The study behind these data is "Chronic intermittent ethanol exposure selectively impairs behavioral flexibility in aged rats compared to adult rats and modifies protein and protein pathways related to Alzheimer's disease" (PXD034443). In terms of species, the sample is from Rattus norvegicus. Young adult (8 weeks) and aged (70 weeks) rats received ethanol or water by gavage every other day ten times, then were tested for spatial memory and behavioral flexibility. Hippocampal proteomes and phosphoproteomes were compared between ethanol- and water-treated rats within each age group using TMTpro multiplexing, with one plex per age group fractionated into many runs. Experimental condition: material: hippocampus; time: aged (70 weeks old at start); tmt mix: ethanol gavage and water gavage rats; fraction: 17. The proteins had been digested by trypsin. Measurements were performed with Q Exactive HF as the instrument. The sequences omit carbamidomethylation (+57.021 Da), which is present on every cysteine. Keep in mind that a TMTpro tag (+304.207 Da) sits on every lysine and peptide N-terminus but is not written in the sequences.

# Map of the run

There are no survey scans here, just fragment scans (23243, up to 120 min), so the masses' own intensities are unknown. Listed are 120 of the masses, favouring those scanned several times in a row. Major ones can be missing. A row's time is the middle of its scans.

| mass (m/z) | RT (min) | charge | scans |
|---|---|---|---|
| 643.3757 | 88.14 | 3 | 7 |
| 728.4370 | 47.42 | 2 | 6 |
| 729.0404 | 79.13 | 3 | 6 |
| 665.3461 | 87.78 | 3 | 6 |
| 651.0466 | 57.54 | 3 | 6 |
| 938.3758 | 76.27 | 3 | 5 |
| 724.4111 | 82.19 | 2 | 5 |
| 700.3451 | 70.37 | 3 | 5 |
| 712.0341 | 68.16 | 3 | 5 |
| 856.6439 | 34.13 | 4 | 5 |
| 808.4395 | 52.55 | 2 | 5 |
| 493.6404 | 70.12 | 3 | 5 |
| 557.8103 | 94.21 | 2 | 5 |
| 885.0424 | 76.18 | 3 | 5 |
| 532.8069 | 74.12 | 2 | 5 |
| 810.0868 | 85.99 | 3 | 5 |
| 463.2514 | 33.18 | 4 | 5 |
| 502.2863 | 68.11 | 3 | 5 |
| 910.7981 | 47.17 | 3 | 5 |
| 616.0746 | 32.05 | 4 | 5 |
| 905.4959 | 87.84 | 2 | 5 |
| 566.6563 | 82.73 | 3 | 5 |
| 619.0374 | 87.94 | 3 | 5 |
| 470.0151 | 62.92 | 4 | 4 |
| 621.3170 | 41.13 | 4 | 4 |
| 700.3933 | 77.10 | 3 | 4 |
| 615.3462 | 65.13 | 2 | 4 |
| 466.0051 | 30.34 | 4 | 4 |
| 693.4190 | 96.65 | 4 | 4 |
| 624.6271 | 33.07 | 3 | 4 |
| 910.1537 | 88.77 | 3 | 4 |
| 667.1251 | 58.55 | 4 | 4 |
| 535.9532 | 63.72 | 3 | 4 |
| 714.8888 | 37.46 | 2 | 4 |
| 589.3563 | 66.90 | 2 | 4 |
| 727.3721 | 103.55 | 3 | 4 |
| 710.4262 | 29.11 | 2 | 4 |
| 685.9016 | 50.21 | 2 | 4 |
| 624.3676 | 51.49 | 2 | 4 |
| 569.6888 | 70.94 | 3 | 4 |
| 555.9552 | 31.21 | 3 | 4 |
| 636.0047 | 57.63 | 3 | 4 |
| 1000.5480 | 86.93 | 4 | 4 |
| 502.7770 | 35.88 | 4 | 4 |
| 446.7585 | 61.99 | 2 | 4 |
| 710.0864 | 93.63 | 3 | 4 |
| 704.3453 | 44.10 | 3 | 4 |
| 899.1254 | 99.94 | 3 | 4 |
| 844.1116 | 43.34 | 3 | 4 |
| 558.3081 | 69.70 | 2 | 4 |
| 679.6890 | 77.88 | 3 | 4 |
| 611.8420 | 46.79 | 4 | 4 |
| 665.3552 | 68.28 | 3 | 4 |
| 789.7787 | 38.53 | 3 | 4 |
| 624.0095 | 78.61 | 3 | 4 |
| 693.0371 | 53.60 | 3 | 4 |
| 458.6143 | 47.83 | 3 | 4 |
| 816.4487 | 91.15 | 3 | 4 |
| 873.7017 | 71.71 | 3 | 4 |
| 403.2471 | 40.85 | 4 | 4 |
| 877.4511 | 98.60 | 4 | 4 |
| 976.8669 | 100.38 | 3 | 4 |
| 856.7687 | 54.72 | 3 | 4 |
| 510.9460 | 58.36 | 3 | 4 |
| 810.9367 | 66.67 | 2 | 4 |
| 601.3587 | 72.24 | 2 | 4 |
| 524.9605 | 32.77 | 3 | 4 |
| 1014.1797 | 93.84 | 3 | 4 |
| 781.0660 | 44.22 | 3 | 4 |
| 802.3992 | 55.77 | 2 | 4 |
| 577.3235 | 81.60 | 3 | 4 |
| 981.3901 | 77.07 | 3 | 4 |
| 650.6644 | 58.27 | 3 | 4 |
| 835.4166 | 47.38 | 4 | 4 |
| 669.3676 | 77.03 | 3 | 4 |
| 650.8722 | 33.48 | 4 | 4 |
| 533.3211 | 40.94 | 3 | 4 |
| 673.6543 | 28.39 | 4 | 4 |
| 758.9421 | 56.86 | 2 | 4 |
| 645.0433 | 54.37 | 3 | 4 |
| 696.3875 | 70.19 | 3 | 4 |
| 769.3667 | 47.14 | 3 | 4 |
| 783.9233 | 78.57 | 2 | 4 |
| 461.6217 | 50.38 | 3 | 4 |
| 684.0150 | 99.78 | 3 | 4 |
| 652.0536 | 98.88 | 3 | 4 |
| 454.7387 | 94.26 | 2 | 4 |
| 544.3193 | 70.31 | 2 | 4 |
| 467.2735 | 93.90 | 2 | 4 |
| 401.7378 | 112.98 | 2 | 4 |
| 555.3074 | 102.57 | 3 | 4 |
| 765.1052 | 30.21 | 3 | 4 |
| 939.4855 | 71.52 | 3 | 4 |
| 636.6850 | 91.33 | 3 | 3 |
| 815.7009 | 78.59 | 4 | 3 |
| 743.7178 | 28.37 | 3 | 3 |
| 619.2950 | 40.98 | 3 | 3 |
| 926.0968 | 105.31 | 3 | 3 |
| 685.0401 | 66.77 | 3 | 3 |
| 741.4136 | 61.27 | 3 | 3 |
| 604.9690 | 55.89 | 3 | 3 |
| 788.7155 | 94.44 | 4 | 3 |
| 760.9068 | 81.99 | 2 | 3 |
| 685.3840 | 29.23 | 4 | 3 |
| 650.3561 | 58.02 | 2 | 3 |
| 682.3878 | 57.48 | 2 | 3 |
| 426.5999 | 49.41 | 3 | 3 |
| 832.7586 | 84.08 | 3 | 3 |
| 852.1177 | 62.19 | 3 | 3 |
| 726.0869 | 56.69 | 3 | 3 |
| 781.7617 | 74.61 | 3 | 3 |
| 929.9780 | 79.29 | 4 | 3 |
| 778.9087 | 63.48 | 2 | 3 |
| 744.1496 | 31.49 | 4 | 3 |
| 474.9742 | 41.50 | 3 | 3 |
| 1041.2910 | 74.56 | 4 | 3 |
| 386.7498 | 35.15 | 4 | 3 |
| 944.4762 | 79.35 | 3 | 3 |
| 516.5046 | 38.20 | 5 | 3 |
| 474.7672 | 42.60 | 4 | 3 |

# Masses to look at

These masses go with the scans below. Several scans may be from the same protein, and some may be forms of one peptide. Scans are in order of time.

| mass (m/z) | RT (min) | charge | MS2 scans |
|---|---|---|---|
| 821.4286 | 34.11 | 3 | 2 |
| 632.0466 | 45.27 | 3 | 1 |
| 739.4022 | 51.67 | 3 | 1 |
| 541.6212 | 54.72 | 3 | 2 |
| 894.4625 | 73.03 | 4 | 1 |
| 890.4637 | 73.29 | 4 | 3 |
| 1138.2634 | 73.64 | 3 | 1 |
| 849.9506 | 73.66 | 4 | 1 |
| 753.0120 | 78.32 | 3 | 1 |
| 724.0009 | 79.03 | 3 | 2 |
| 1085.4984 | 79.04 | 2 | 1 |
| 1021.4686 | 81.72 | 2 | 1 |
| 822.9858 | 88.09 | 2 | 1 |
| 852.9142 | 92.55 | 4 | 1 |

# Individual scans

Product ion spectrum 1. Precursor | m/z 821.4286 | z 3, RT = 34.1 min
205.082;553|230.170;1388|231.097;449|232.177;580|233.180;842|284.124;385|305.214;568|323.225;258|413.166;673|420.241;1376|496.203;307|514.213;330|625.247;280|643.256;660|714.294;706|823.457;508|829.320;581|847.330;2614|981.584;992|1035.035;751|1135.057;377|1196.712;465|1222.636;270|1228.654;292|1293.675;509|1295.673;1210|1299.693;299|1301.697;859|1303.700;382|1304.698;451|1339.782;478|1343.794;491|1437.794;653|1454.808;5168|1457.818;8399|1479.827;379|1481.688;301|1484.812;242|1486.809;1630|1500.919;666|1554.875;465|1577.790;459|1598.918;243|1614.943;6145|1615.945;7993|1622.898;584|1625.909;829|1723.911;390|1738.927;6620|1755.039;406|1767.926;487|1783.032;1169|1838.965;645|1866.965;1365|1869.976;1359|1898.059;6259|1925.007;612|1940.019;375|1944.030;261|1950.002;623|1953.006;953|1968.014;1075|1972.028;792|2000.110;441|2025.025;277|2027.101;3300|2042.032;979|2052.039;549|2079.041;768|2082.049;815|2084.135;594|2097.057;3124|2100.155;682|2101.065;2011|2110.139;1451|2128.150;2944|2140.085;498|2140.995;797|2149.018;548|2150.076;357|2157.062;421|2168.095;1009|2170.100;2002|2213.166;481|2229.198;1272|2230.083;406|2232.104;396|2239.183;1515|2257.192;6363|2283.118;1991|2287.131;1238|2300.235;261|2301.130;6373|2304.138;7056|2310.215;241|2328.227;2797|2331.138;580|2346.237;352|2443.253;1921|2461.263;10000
Peptide candidates:
1. N[Deamidated]KESKDPADETEAD (50%)
Source protein: Stathmin (Stmn1, P13668), if the peptide is right
Matched peaks:
m/z 205.082: y2
m/z 847.330: y8
m/z 1481.688: y11
m/z 420.241: b1
m/z 981.584: b3
m/z 1500.919: b5
m/z 1615.945: b6
m/z 829.320: y8-H2O
m/z 2025.025: y13-H2O
m/z 1598.918: b6-NH3
m/z 305.214: tag ion

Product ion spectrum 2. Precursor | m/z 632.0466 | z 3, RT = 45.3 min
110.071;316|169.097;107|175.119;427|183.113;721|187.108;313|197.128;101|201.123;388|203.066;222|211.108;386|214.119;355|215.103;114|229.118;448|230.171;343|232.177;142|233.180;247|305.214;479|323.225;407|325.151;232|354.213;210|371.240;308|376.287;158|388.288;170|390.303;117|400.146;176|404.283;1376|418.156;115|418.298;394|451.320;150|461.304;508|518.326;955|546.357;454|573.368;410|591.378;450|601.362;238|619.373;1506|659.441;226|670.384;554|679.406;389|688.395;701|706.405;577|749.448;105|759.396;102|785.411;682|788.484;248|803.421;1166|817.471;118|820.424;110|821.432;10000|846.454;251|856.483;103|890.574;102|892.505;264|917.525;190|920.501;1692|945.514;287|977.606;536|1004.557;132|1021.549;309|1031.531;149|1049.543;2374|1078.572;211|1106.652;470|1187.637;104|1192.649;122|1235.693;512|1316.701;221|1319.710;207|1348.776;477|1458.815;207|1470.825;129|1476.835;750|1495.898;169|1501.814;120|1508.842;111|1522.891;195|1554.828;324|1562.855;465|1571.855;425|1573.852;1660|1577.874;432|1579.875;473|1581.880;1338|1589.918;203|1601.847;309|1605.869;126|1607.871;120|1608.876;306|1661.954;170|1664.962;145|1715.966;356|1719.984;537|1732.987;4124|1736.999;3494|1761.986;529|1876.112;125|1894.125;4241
Peptide candidates:
1. LQIEESSKPVR (90%)
Source protein: General transcription factor IIF subunit 2 (Gtf2f2, Q01750)
Matched peaks:
m/z 175.119: y1
m/z 371.240: y3
m/z 890.574: y5
m/z 977.606: y6
m/z 1106.652: y7
m/z 1235.693: y8
m/z 1348.776: y9
m/z 1476.835: y10
m/z 418.298: b1
m/z 546.357: b2
m/z 659.441: b3
m/z 788.484: b4
m/z 917.525: b5
m/z 1004.557: b6
m/z 354.213: y3-NH3
m/z 1458.815: y10-H2O
m/z 390.303: a1
m/z 1894.125: prec
m/z 305.214: tag ion

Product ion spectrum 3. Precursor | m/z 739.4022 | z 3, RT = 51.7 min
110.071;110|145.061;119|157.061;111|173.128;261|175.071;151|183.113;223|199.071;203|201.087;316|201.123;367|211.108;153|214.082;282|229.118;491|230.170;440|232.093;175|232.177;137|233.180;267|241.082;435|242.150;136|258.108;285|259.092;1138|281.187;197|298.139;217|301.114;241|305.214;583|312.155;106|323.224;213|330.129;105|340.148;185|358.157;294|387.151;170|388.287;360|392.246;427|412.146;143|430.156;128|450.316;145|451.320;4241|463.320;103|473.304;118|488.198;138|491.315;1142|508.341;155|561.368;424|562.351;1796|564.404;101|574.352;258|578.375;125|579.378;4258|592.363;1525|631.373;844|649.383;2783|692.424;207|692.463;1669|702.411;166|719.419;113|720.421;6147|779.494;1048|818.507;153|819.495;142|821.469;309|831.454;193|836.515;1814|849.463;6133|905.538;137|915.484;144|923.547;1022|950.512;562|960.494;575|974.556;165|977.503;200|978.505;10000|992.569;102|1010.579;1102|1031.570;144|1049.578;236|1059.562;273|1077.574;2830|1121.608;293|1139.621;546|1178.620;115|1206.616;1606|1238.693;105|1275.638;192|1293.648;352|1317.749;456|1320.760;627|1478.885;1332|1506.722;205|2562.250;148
Peptide candidates:
1. SVTGAEEVESSGSLQK (99%)
Source protein: Calpain-2 catalytic subunit (Capn2, Q07009)
Matched peaks:
m/z 451.320: y1
m/z 579.378: y2
m/z 692.463: y3
m/z 779.494: y4
m/z 836.515: y5
m/z 923.547: y6
m/z 1010.579: y7
m/z 1139.621: y8
m/z 1238.693: y9
m/z 392.246: b1
m/z 491.315: b2
m/z 592.363: b3
m/z 649.383: b4
m/z 720.421: b5
m/z 849.463: b6
m/z 978.505: b7
m/z 1077.574: b8
m/z 1206.616: b9
m/z 1293.648: b10
m/z 561.368: y2-H2O
m/z 562.351: y2-NH3
m/z 818.507: y5-H2O
m/z 819.495: y5-NH3
m/z 905.538: y6-H2O
m/z 992.569: y7-H2O
m/z 1121.608: y8-H2O
m/z 473.304: b2-H2O
m/z 574.352: b3-H2O
m/z 631.373: b4-H2O
m/z 702.411: b5-H2O
m/z 831.454: b6-H2O
m/z 960.494: b7-H2O
m/z 1059.562: b8-H2O
m/z 1275.638: b10-H2O
m/z 1506.722: b13-H2O
m/z 463.320: a2
m/z 692.424: a5
m/z 821.469: a6
m/z 950.512: a7
m/z 1049.578: a8
m/z 1178.620: a9
m/z 145.061: internal SG
m/z 157.061: internal SS-H2O
m/z 173.128: internal VT-CO
m/z 175.071: internal SS
m/z 183.113: internal VT-H2O
m/z 201.087: internal AE
m/z 201.123: internal VT
m/z 211.108: internal EV-H2O
m/z 214.082: internal SSG-H2O
m/z 229.118: internal EV
m/z 232.093: internal SSG
m/z 241.082: internal EE-H2O
m/z 242.150: internal LQ
m/z 258.108: internal GAE
m/z 259.092: internal EE
m/z 330.129: internal AEE
m/z 387.151: internal GAEE
m/z 305.214: tag ion

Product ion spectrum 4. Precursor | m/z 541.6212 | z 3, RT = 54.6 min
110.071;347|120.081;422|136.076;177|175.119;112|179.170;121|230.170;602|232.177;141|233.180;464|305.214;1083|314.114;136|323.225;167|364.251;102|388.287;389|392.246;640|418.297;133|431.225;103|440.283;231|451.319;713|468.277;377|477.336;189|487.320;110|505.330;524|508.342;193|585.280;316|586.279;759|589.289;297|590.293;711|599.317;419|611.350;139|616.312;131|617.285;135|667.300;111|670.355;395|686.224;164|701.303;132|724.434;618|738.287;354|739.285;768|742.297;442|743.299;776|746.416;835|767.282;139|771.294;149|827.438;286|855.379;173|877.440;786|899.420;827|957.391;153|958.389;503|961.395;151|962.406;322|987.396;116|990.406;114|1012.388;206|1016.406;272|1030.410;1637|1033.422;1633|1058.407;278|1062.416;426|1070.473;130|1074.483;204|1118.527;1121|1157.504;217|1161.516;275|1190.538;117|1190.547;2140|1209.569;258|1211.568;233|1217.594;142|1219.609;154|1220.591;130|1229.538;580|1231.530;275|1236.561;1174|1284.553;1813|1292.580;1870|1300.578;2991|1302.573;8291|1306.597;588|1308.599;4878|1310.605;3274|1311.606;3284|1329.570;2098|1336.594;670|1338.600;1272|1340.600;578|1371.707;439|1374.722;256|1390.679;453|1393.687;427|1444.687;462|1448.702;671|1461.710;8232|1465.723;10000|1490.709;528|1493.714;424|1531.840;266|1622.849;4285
Peptide candidates:
1. SLPCDICK and a sodium ion in place of a proton (+21.982 Da), position not fixed by the fragments (40%)
Source protein: Prosaposin (Psap, P10960), if the peptide is right
Matched peaks:
m/z 451.319: y1
m/z 611.350: y2
m/z 724.434: y3
m/z 431.225: y4++
m/z 1118.527: y6
m/z 616.312: y7++
m/z 392.246: b1
m/z 505.330: b2
m/z 899.420: b5
m/z 487.320: b2-H2O
m/z 364.251: a1
m/z 477.336: a2
m/z 1622.849: prec
m/z 305.214: tag ion

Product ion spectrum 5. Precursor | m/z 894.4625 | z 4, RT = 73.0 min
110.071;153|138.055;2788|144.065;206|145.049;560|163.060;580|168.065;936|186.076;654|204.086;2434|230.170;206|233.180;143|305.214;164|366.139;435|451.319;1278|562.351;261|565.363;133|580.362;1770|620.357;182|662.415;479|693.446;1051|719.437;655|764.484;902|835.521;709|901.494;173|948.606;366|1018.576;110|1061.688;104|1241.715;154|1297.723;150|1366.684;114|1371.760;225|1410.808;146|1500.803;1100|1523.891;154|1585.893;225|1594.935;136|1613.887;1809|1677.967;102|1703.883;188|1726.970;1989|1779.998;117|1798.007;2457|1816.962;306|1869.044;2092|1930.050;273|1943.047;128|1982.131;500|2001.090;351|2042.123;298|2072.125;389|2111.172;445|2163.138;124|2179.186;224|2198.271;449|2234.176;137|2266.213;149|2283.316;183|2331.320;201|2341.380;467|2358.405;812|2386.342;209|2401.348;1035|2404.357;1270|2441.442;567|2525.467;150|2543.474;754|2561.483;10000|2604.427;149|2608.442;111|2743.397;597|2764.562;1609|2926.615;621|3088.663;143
Peptide candidates:
1. N[Glycan:HexNAc2Hex5]STKEEILAALEK (90%)
Source protein: Prosaposin (Psap, P10960)
Matched peaks:
m/z 451.319: y1
m/z 580.362: y2
m/z 693.446: y3
m/z 764.484: y4
m/z 835.521: y5
m/z 948.606: y6
m/z 1061.688: y7
m/z 1297.723: b6
m/z 1410.808: b7
m/z 1523.891: b8
m/z 1594.935: b9
m/z 562.351: y2-H2O
m/z 138.055: oxonium HexNAc fragment
m/z 144.065: oxonium HexNAc fragment
m/z 168.065: oxonium HexNAc-2H2O
m/z 186.076: oxonium HexNAc-H2O
m/z 204.086: oxonium HexNAc
m/z 366.139: oxonium HexHexNAc
m/z 2358.405: Y0
m/z 2561.483: Y1
m/z 2764.562: Y2
m/z 2926.615: Y3
m/z 3088.663: Y4
m/z 305.214: tag ion

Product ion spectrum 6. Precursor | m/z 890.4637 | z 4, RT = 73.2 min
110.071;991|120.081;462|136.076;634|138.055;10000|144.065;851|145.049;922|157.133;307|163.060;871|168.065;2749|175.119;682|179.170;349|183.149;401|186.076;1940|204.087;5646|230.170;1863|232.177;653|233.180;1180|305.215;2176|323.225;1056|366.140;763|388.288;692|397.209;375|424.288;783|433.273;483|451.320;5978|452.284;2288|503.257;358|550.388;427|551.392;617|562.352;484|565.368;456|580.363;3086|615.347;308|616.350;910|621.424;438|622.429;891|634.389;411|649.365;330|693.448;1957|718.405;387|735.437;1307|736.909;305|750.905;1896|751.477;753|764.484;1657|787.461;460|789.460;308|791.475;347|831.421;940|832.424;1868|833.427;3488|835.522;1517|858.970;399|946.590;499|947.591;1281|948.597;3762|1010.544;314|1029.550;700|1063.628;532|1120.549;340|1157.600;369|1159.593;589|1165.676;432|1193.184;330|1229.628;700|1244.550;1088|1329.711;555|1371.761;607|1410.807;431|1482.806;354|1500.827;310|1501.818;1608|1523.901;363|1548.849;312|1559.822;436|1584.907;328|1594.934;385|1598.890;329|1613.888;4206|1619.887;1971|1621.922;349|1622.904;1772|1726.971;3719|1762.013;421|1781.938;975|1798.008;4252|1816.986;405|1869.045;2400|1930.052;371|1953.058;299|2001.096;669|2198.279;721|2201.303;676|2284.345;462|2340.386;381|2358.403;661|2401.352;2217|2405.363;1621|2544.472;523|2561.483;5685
Peptide candidates:
1. NSTKEEILAALEK, glycosylated (about 1200 Da of glycan, composition uncertain) (90%)
Source protein: Prosaposin (Psap, P10960)
Matched peaks:
m/z 451.320: y1
m/z 580.363: y2
m/z 693.448: y3
m/z 764.484: y4
m/z 835.522: y5
m/z 948.597: y6
m/z 649.365: b6++
m/z 1410.807: b7
m/z 1523.901: b8
m/z 1594.934: b9
m/z 562.352: y2-H2O
m/z 789.460: b9-NH3++
m/z 1762.013: b11-NH3
m/z 138.055: oxonium HexNAc fragment
m/z 144.065: oxonium HexNAc fragment
m/z 168.065: oxonium HexNAc-2H2O
m/z 186.076: oxonium HexNAc-H2O
m/z 204.087: oxonium HexNAc
m/z 366.140: oxonium HexHexNAc
m/z 2358.403: Y0
m/z 2561.483: Y1
m/z 305.215: tag ion

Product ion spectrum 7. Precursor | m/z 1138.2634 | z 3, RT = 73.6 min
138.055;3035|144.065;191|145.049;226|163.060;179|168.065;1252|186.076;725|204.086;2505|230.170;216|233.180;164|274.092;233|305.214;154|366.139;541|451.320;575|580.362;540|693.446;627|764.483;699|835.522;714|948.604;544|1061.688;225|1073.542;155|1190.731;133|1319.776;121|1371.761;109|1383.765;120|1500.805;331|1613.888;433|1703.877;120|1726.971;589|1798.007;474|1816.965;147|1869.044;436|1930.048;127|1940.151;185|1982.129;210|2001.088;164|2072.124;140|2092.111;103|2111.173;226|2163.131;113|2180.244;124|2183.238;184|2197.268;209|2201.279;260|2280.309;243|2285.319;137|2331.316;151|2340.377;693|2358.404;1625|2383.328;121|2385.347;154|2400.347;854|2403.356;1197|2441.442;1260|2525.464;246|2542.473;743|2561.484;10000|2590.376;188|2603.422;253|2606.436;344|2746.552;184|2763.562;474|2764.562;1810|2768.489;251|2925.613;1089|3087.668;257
Peptide candidates:
1. N[Glycan:HexNAc2Hex4]STKEEILAALEK (90%)
Source protein: Prosaposin (Psap, P10960)
Matched peaks:
m/z 451.320: y1
m/z 580.362: y2
m/z 693.446: y3
m/z 764.483: y4
m/z 835.522: y5
m/z 948.604: y6
m/z 1061.688: y7
m/z 1190.731: y8
m/z 1319.776: y9
m/z 1940.151: y12
m/z 138.055: oxonium HexNAc fragment
m/z 144.065: oxonium HexNAc fragment
m/z 168.065: oxonium HexNAc-2H2O
m/z 186.076: oxonium HexNAc-H2O
m/z 204.086: oxonium HexNAc
m/z 366.139: oxonium HexHexNAc
m/z 2358.404: Y0
m/z 2561.484: Y1
m/z 2764.562: Y2
m/z 305.214: tag ion

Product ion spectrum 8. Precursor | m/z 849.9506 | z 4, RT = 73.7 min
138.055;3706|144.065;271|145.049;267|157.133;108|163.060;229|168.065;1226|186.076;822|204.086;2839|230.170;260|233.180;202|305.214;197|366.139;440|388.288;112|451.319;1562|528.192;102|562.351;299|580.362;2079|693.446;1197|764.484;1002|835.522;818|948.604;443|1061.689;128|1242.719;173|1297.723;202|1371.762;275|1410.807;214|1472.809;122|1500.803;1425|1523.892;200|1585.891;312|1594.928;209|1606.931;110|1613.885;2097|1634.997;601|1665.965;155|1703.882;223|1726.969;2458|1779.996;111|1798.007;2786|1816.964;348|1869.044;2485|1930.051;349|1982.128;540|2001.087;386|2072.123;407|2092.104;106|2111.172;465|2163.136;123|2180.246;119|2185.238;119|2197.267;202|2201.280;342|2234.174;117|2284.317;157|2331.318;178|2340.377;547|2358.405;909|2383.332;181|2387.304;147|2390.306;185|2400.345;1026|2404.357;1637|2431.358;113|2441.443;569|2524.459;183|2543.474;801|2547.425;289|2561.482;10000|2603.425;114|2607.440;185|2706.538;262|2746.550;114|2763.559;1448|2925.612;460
Peptide candidates:
1. NSTKEEILAALEK with an N-glycan of about 1038 Da, composition not settled (90%)
Source protein: Prosaposin (Psap, P10960)
Matched peaks:
m/z 451.319: y1
m/z 580.362: y2
m/z 693.446: y3
m/z 764.484: y4
m/z 835.522: y5
m/z 948.604: y6
m/z 1061.689: y7
m/z 1297.723: b6
m/z 1410.807: b7
m/z 1523.892: b8
m/z 1594.928: b9
m/z 1665.965: b10
m/z 562.351: y2-H2O
m/z 138.055: oxonium HexNAc fragment
m/z 144.065: oxonium HexNAc fragment
m/z 168.065: oxonium HexNAc-2H2O
m/z 186.076: oxonium HexNAc-H2O
m/z 204.086: oxonium HexNAc
m/z 366.139: oxonium HexHexNAc
m/z 528.192: oxonium Hex2HexNAc
m/z 2358.405: Y0
m/z 2561.482: Y1
m/z 305.214: tag ion

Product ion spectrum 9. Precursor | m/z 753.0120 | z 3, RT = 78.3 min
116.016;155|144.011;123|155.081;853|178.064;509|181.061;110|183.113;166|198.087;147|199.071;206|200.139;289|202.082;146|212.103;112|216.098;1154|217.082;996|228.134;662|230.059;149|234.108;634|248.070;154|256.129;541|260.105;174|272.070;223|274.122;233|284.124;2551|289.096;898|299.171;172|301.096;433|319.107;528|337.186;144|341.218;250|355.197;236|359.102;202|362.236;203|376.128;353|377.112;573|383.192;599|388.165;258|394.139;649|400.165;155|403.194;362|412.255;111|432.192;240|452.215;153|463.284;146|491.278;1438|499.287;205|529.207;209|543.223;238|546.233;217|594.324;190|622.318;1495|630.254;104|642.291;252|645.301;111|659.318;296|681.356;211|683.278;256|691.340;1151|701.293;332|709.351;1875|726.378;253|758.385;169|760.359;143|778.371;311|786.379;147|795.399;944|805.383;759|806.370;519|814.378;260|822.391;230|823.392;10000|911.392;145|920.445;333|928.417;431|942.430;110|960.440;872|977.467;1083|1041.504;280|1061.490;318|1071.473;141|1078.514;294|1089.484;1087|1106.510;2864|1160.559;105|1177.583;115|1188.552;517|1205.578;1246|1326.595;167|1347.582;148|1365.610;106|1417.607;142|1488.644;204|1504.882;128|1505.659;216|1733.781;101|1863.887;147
Peptide candidates:
1. GEMSNPGEVCSALNLCQS (99%)
Source protein: Prosaposin (Psap, P10960)
Matched peaks:
m/z 234.108: y2
m/z 394.139: y3
m/z 805.383: y7
m/z 362.236: b1
m/z 491.278: b2
m/z 622.318: b3
m/z 709.351: b4
m/z 823.392: b5
m/z 920.445: b6
m/z 977.467: b7
m/z 1106.510: b8
m/z 1205.578: b9
m/z 1365.610: b10
m/z 1863.887: b15
m/z 216.098: y2-H2O
m/z 217.082: y2-NH3
m/z 376.128: y3-H2O
m/z 377.112: y3-NH3
m/z 1417.607: y13-NH3
m/z 691.340: b4-H2O
m/z 806.370: b5-NH3
m/z 960.440: b7-NH3
m/z 1089.484: b8-NH3
m/z 1188.552: b9-NH3
m/z 1505.659: b12-H2O
m/z 1733.781: b14-NH3
m/z 463.284: a2
m/z 594.324: a3
m/z 681.356: a4
m/z 795.399: a5
m/z 1078.514: a8
m/z 1177.583: a9
m/z 155.081: internal PG
m/z 200.139: internal LN-CO
m/z 202.082: internal SN
m/z 212.103: internal NP
m/z 228.134: internal LN
m/z 230.059: internal CS-H2O
m/z 248.070: internal CS
m/z 260.105: internal VC
m/z 274.122: internal LC
m/z 284.124: internal PGE
m/z 289.096: internal CQ
m/z 299.171: internal ALN
m/z 301.096: internal CSA-H2O
m/z 319.107: internal CSA
m/z 341.218: internal LNL
m/z 383.192: internal PGEV
m/z 388.165: internal NLC
m/z 412.255: internal ALNL
m/z 432.192: internal CSAL
m/z 543.223: internal PGEVC
m/z 630.254: internal PGEVCS

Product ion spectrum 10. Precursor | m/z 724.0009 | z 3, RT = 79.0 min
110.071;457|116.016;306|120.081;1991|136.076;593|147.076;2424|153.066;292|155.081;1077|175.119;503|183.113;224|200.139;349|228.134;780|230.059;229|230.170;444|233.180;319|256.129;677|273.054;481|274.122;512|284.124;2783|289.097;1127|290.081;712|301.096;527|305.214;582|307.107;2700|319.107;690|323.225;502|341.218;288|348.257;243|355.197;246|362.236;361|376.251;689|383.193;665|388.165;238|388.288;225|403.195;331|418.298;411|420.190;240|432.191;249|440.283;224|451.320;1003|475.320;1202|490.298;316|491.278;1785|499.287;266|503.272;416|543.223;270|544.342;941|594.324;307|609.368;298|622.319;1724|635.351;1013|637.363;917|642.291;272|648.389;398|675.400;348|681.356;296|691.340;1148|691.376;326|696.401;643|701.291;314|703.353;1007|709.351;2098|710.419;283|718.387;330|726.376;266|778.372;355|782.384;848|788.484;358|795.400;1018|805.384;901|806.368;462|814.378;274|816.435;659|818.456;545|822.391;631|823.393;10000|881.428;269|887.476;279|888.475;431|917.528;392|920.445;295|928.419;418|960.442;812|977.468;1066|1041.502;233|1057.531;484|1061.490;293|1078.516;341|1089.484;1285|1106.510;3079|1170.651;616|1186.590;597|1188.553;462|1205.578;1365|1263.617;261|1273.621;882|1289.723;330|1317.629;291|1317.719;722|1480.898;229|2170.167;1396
Relative to scan 9, this peptide measures about 87.03 Da lighter. Shared peaks include that scan's b2, b3, b4, b5, b6, b7, b8 and b9. Moved by the same mass: that scan's y2 to 147.076 (y1 here), y3 to 307.107 (y2 here).
Peptide candidates:
1. GEMSNPGEVCSALNLCQ (99%)
Source protein: Prosaposin (Psap, P10960)
Matched peaks:
m/z 147.076: y1
m/z 307.107: y2
m/z 420.190: y3
m/z 805.384: y7
m/z 362.236: b1
m/z 491.278: b2
m/z 622.319: b3
m/z 709.351: b4
m/z 823.393: b5
m/z 920.445: b6
m/z 977.468: b7
m/z 1106.510: b8
m/z 1205.578: b9
m/z 289.097: y2-H2O
m/z 290.081: y2-NH3
m/z 691.340: b4-H2O
m/z 806.368: b5-NH3
m/z 960.442: b7-NH3
m/z 1089.484: b8-NH3
m/z 1188.553: b9-NH3
m/z 594.324: a3
m/z 681.356: a4
m/z 795.400: a5
m/z 1078.516: a8
m/z 155.081: internal PG
m/z 200.139: internal LN-CO
m/z 228.134: internal LN
m/z 274.122: internal LC
m/z 284.124: internal PGE
m/z 301.096: internal CSA-H2O
m/z 319.107: internal CSA
m/z 341.218: internal LNL
m/z 383.193: internal PGEV
m/z 388.165: internal NLC
m/z 432.191: internal CSAL
m/z 543.223: internal PGEVC
m/z 305.214: tag ion

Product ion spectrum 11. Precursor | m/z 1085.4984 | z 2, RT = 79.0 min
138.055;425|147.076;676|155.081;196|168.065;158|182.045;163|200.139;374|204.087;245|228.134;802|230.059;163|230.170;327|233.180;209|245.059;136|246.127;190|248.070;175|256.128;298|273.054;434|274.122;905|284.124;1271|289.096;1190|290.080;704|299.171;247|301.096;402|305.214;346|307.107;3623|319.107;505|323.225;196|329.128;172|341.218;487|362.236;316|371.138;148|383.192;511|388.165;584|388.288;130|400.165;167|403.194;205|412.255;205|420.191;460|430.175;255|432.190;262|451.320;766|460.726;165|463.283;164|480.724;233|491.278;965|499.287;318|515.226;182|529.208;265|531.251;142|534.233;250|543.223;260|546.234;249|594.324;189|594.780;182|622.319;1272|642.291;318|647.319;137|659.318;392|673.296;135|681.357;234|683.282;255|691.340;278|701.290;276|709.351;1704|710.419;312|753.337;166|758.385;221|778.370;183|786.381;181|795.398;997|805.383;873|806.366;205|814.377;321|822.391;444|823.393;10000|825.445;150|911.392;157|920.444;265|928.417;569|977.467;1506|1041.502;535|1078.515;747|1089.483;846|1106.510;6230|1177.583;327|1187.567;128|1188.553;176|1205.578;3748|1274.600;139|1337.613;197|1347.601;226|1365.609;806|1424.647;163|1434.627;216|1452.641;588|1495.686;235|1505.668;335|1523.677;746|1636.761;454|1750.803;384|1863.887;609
Same neutral mass as scan 10, in a different charge state and at about the same time. Shared peaks include that scan's b6, b7, b8, b9, y1, y2, y3 and y7.
Peptide candidates:
1. GEMSNPGEVCSALNLCQ (99%)
Source protein: Prosaposin (Psap, P10960)
Matched peaks:
m/z 147.076: y1
m/z 307.107: y2
m/z 420.191: y3
m/z 534.233: y4
m/z 647.319: y5
m/z 805.383: y7
m/z 1347.601: y12
m/z 362.236: b1
m/z 491.278: b2
m/z 622.319: b3
m/z 709.351: b4
m/z 823.393: b5
m/z 920.444: b6
m/z 977.467: b7
m/z 1106.510: b8
m/z 1205.578: b9
m/z 1365.609: b10
m/z 1452.641: b11
m/z 1523.677: b12
m/z 1636.761: b13
m/z 1750.803: b14
m/z 1863.887: b15
m/z 289.096: y2-H2O
m/z 290.080: y2-NH3
m/z 691.340: b4-H2O
m/z 806.366: b5-NH3
m/z 1089.483: b8-NH3
m/z 1187.567: b9-H2O
m/z 1188.553: b9-NH3
m/z 1434.627: b11-H2O
m/z 1505.668: b12-H2O
m/z 463.283: a2
m/z 594.324: a3
m/z 681.357: a4
m/z 795.398: a5
m/z 1078.515: a8
m/z 1177.583: a9
m/z 1337.613: a10
m/z 1424.647: a11
m/z 1495.686: a12
m/z 155.081: internal PG
m/z 200.139: internal LN-CO
m/z 228.134: internal LN
m/z 230.059: internal CS-H2O
m/z 246.127: internal LC-CO
m/z 248.070: internal CS
m/z 274.122: internal LC
m/z 284.124: internal PGE
m/z 299.171: internal ALN
m/z 301.096: internal CSA-H2O
m/z 319.107: internal CSA
m/z 341.218: internal LNL
m/z 383.192: internal PGEV
m/z 388.165: internal NLC
m/z 412.255: internal ALNL
m/z 430.175: internal MSNP
m/z 432.190: internal CSAL
m/z 543.223: internal PGEVC
m/z 305.214: tag ion

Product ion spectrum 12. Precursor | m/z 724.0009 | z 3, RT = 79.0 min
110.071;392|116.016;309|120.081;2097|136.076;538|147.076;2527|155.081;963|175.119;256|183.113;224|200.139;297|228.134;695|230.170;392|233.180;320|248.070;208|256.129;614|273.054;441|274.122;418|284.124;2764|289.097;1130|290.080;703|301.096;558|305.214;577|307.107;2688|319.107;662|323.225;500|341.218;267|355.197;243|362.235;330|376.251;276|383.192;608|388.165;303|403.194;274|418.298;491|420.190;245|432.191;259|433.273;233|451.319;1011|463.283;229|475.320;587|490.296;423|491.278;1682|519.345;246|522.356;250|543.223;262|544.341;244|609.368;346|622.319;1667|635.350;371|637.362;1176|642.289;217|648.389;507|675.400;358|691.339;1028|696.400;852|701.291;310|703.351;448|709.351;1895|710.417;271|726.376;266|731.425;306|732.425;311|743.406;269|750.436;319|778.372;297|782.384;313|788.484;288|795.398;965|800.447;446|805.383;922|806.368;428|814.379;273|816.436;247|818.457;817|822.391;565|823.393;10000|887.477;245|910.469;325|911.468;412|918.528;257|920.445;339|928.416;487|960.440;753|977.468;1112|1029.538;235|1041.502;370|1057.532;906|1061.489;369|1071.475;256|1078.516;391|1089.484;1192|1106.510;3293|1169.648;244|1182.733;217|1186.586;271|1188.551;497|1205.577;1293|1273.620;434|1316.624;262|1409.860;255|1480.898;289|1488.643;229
Same precursor as scan 10 and at about the same time. Shared peaks include scan 10's b6, b7, b8, b9, y1, y2, y3 and y7.
Peptide candidates:
1. GEMSNPGEVCSALNLCQ (99%)
Source protein: Prosaposin (Psap, P10960)
Matched peaks:
m/z 147.076: y1
m/z 307.107: y2
m/z 420.190: y3
m/z 805.383: y7
m/z 362.235: b1
m/z 491.278: b2
m/z 622.319: b3
m/z 709.351: b4
m/z 823.393: b5
m/z 920.445: b6
m/z 977.468: b7
m/z 1106.510: b8
m/z 1205.577: b9
m/z 289.097: y2-H2O
m/z 290.080: y2-NH3
m/z 691.339: b4-H2O
m/z 806.368: b5-NH3
m/z 960.440: b7-NH3
m/z 1089.484: b8-NH3
m/z 1188.551: b9-NH3
m/z 463.283: a2
m/z 795.398: a5
m/z 1078.516: a8
m/z 155.081: internal PG
m/z 200.139: internal LN-CO
m/z 228.134: internal LN
m/z 248.070: internal CS
m/z 274.122: internal LC
m/z 284.124: internal PGE
m/z 301.096: internal CSA-H2O
m/z 319.107: internal CSA
m/z 341.218: internal LNL
m/z 383.192: internal PGEV
m/z 388.165: internal NLC
m/z 432.191: internal CSAL
m/z 543.223: internal PGEVC
m/z 305.214: tag ion

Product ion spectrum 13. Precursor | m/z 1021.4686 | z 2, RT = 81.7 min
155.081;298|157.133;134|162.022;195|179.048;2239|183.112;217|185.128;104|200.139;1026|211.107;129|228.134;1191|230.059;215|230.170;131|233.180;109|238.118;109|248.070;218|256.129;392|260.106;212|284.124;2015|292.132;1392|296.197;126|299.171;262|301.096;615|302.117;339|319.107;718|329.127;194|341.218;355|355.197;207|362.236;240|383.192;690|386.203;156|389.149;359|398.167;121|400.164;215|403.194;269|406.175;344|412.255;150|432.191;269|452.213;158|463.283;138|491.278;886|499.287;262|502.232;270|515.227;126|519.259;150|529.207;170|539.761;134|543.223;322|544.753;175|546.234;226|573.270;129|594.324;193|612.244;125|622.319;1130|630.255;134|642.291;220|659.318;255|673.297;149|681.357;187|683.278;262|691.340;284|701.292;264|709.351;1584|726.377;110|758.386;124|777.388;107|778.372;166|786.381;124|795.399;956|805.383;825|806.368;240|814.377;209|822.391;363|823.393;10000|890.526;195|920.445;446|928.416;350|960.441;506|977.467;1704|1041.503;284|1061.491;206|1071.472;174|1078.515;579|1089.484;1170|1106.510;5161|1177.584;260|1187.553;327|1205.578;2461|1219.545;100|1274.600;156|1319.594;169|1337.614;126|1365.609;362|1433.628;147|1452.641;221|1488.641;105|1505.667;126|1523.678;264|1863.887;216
Relative to scan 10, the neutral mass is about 128.06 Da lighter. The peaks in common include that scan's b2, b3, b4, b5, b6, b7, b8 and b9. Moved by the same mass: scan 10's y2 to 179.048 (y1 here), y3 to 292.132 (y2 here).
Peptide candidates:
1. GEMSNPGEVCSALNLC (99%)
Source protein: Prosaposin (Psap, P10960)
Matched peaks:
m/z 179.048: y1
m/z 292.132: y2
m/z 406.175: y3
m/z 519.259: y4
m/z 1219.545: y11
m/z 362.236: b1
m/z 491.278: b2
m/z 622.319: b3
m/z 709.351: b4
m/z 823.393: b5
m/z 920.445: b6
m/z 977.467: b7
m/z 1106.510: b8
m/z 1205.578: b9
m/z 1365.609: b10
m/z 1452.641: b11
m/z 1523.678: b12
m/z 1863.887: b15
m/z 389.149: y3-NH3
m/z 502.232: y4-NH3
m/z 573.270: y5-NH3
m/z 659.318: y6-H2O
m/z 691.340: b4-H2O
m/z 805.383: b5-H2O
m/z 806.368: b5-NH3
m/z 960.441: b7-NH3
m/z 1089.484: b8-NH3
m/z 1505.667: b12-H2O
m/z 463.283: a2
m/z 594.324: a3
m/z 681.357: a4
m/z 795.399: a5
m/z 1078.515: a8
m/z 1177.584: a9
m/z 1337.614: a10
m/z 155.081: internal PG
m/z 157.133: internal AL-CO
m/z 185.128: internal AL
m/z 200.139: internal LN-CO
m/z 228.134: internal LN
m/z 230.059: internal CS-H2O
m/z 248.070: internal CS
m/z 260.106: internal VC
m/z 284.124: internal PGE
m/z 299.171: internal ALN
m/z 301.096: internal CSA-H2O
m/z 319.107: internal CSA
m/z 341.218: internal LNL
m/z 383.192: internal PGEV
m/z 386.203: internal SALN
m/z 398.167: internal NPGE
m/z 412.255: internal ALNL
m/z 432.191: internal CSAL
m/z 543.223: internal PGEVC
m/z 630.255: internal PGEVCS

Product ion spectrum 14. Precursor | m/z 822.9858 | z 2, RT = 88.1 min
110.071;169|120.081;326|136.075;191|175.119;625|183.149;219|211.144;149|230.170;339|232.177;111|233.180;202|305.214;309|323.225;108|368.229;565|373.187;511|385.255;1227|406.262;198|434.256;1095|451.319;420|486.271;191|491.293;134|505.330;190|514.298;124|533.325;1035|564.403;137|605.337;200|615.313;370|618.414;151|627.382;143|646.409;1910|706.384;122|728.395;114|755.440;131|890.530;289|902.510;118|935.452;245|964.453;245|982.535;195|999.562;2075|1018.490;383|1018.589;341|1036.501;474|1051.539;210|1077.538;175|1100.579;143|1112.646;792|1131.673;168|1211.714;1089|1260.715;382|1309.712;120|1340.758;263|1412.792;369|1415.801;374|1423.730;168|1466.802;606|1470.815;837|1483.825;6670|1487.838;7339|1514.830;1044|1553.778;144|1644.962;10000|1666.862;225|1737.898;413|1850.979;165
Peptide candidates:
1. EVLPFQLEPIR (99%)
Source protein: Rabenosyn, RAB effector (Rbsn, D3ZL11)
Matched peaks:
m/z 175.119: y1
m/z 385.255: y3
m/z 514.298: y4
m/z 627.382: y5
m/z 755.440: y6
m/z 902.510: y7
m/z 999.562: y8
m/z 1112.646: y9
m/z 1211.714: y10
m/z 434.256: b1
m/z 533.325: b2
m/z 646.409: b3
m/z 890.530: b5
m/z 1018.589: b6
m/z 1131.673: b7
m/z 1260.715: b8
m/z 368.229: y3-NH3
m/z 982.535: y8-NH3
m/z 406.262: a1
m/z 505.330: a2
m/z 618.414: a3
m/z 1644.962: prec
m/z 373.187: internal PFQ
m/z 486.271: internal LPFQ
m/z 615.313: internal PFQLE
m/z 120.081: Imm-F
m/z 305.214: tag ion

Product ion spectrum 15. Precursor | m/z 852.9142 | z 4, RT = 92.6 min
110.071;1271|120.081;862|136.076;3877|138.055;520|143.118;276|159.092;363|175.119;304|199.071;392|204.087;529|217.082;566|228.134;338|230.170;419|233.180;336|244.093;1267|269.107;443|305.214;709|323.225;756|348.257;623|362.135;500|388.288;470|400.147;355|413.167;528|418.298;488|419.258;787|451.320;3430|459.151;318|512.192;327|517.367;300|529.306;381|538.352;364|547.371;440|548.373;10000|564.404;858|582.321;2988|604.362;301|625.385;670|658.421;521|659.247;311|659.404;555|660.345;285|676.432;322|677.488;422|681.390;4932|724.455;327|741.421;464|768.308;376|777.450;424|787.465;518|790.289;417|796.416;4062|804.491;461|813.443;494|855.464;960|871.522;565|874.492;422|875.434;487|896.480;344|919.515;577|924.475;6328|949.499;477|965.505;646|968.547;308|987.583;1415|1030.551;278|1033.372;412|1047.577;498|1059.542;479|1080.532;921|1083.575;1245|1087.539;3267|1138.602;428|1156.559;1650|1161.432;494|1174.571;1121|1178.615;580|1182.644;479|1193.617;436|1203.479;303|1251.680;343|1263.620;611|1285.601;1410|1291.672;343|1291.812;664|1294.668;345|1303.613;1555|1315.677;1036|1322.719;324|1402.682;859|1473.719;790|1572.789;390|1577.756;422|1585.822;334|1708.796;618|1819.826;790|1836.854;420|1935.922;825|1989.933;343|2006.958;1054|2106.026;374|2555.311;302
Peptide candidates:
1. NYVDQYSEVAVQMMMHMQDQQPK (99%)
Source protein: a variant or close relative of Prosaposin (Psap, P10960)
Matched peaks:
m/z 451.320: y1
m/z 548.373: y2
m/z 676.432: y3
m/z 804.491: y4
m/z 919.515: y5
m/z 1047.577: y6
m/z 1178.615: y7
m/z 1315.677: y8
m/z 1577.756: y10
m/z 1708.796: y11
m/z 1836.854: y12
m/z 1935.922: y13
m/z 2006.958: y14
m/z 2106.026: y15
m/z 419.258: b1
m/z 582.321: b2
m/z 681.390: b3
m/z 796.416: b4
m/z 924.475: b5
m/z 1087.539: b6
m/z 1174.571: b7
m/z 1303.613: b8
m/z 1402.682: b9
m/z 1473.719: b10
m/z 1572.789: b11
m/z 658.421: y3-H2O
m/z 659.404: y3-NH3
m/z 787.465: y4-NH3
m/z 1030.551: y6-NH3
m/z 1819.826: y12-NH3
m/z 1989.933: y14-NH3
m/z 1156.559: b7-H2O
m/z 1285.601: b8-H2O
m/z 896.480: a5
m/z 1059.542: a6
m/z 199.071: internal SE-H2O
m/z 217.082: internal SE
m/z 228.134: internal VQ
m/z 244.093: internal DQ
m/z 269.107: internal MH
m/z 400.147: internal MMH
m/z 512.192: internal HMQD
m/z 110.071: Imm-H
m/z 136.076: Imm-Y
m/z 305.214: tag ion

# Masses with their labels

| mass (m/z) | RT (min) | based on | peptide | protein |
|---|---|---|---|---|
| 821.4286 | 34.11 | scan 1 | N[Deamidated]KESKDPADETEAD (uncertain) | Stmn1, if the peptide is right |
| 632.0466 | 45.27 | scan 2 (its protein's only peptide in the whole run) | LQIEESSKPVR | Gtf2f2 (rests on one peptide) |
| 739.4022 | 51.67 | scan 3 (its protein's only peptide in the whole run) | SVTGAEEVESSGSLQK | Capn2 (rests on one peptide) |
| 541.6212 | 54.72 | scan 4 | SLPCDICK plus a sodium ion in place of a proton (+21.982 Da), site not determined (only a guess) | Psap, if the peptide is right |
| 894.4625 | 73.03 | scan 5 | N[Glycan:HexNAc2Hex5]STKEEILAALEK | Psap |
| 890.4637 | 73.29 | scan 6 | NSTKEEILAALEK carrying about 1200 Da of N-glycan of unsettled composition | Psap |
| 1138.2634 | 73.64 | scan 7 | N[Glycan:HexNAc2Hex4]STKEEILAALEK | Psap |
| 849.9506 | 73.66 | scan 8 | NSTKEEILAALEK, glycosylated (about 1038 Da of glycan, composition uncertain) | Psap |
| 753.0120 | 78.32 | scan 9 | GEMSNPGEVCSALNLCQS | Psap |
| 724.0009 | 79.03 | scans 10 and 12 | GEMSNPGEVCSALNLCQ | Psap |
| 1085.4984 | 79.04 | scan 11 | GEMSNPGEVCSALNLCQ | Psap |
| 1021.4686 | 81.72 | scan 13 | GEMSNPGEVCSALNLC | Psap |
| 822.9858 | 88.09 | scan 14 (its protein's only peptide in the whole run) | EVLPFQLEPIR | Rbsn (rests on one peptide) |
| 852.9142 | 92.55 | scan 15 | NYVDQYSEVAVQMMMHMQDQQPK | a variant or close relative of Psap |

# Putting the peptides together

- Scans 5, 6, 7, 8, 9, 10, 11, 12, 13 and 15: 5 peptides of Prosaposin (Psap, P10960) or of its close relatives. Scan 4 may belong here too.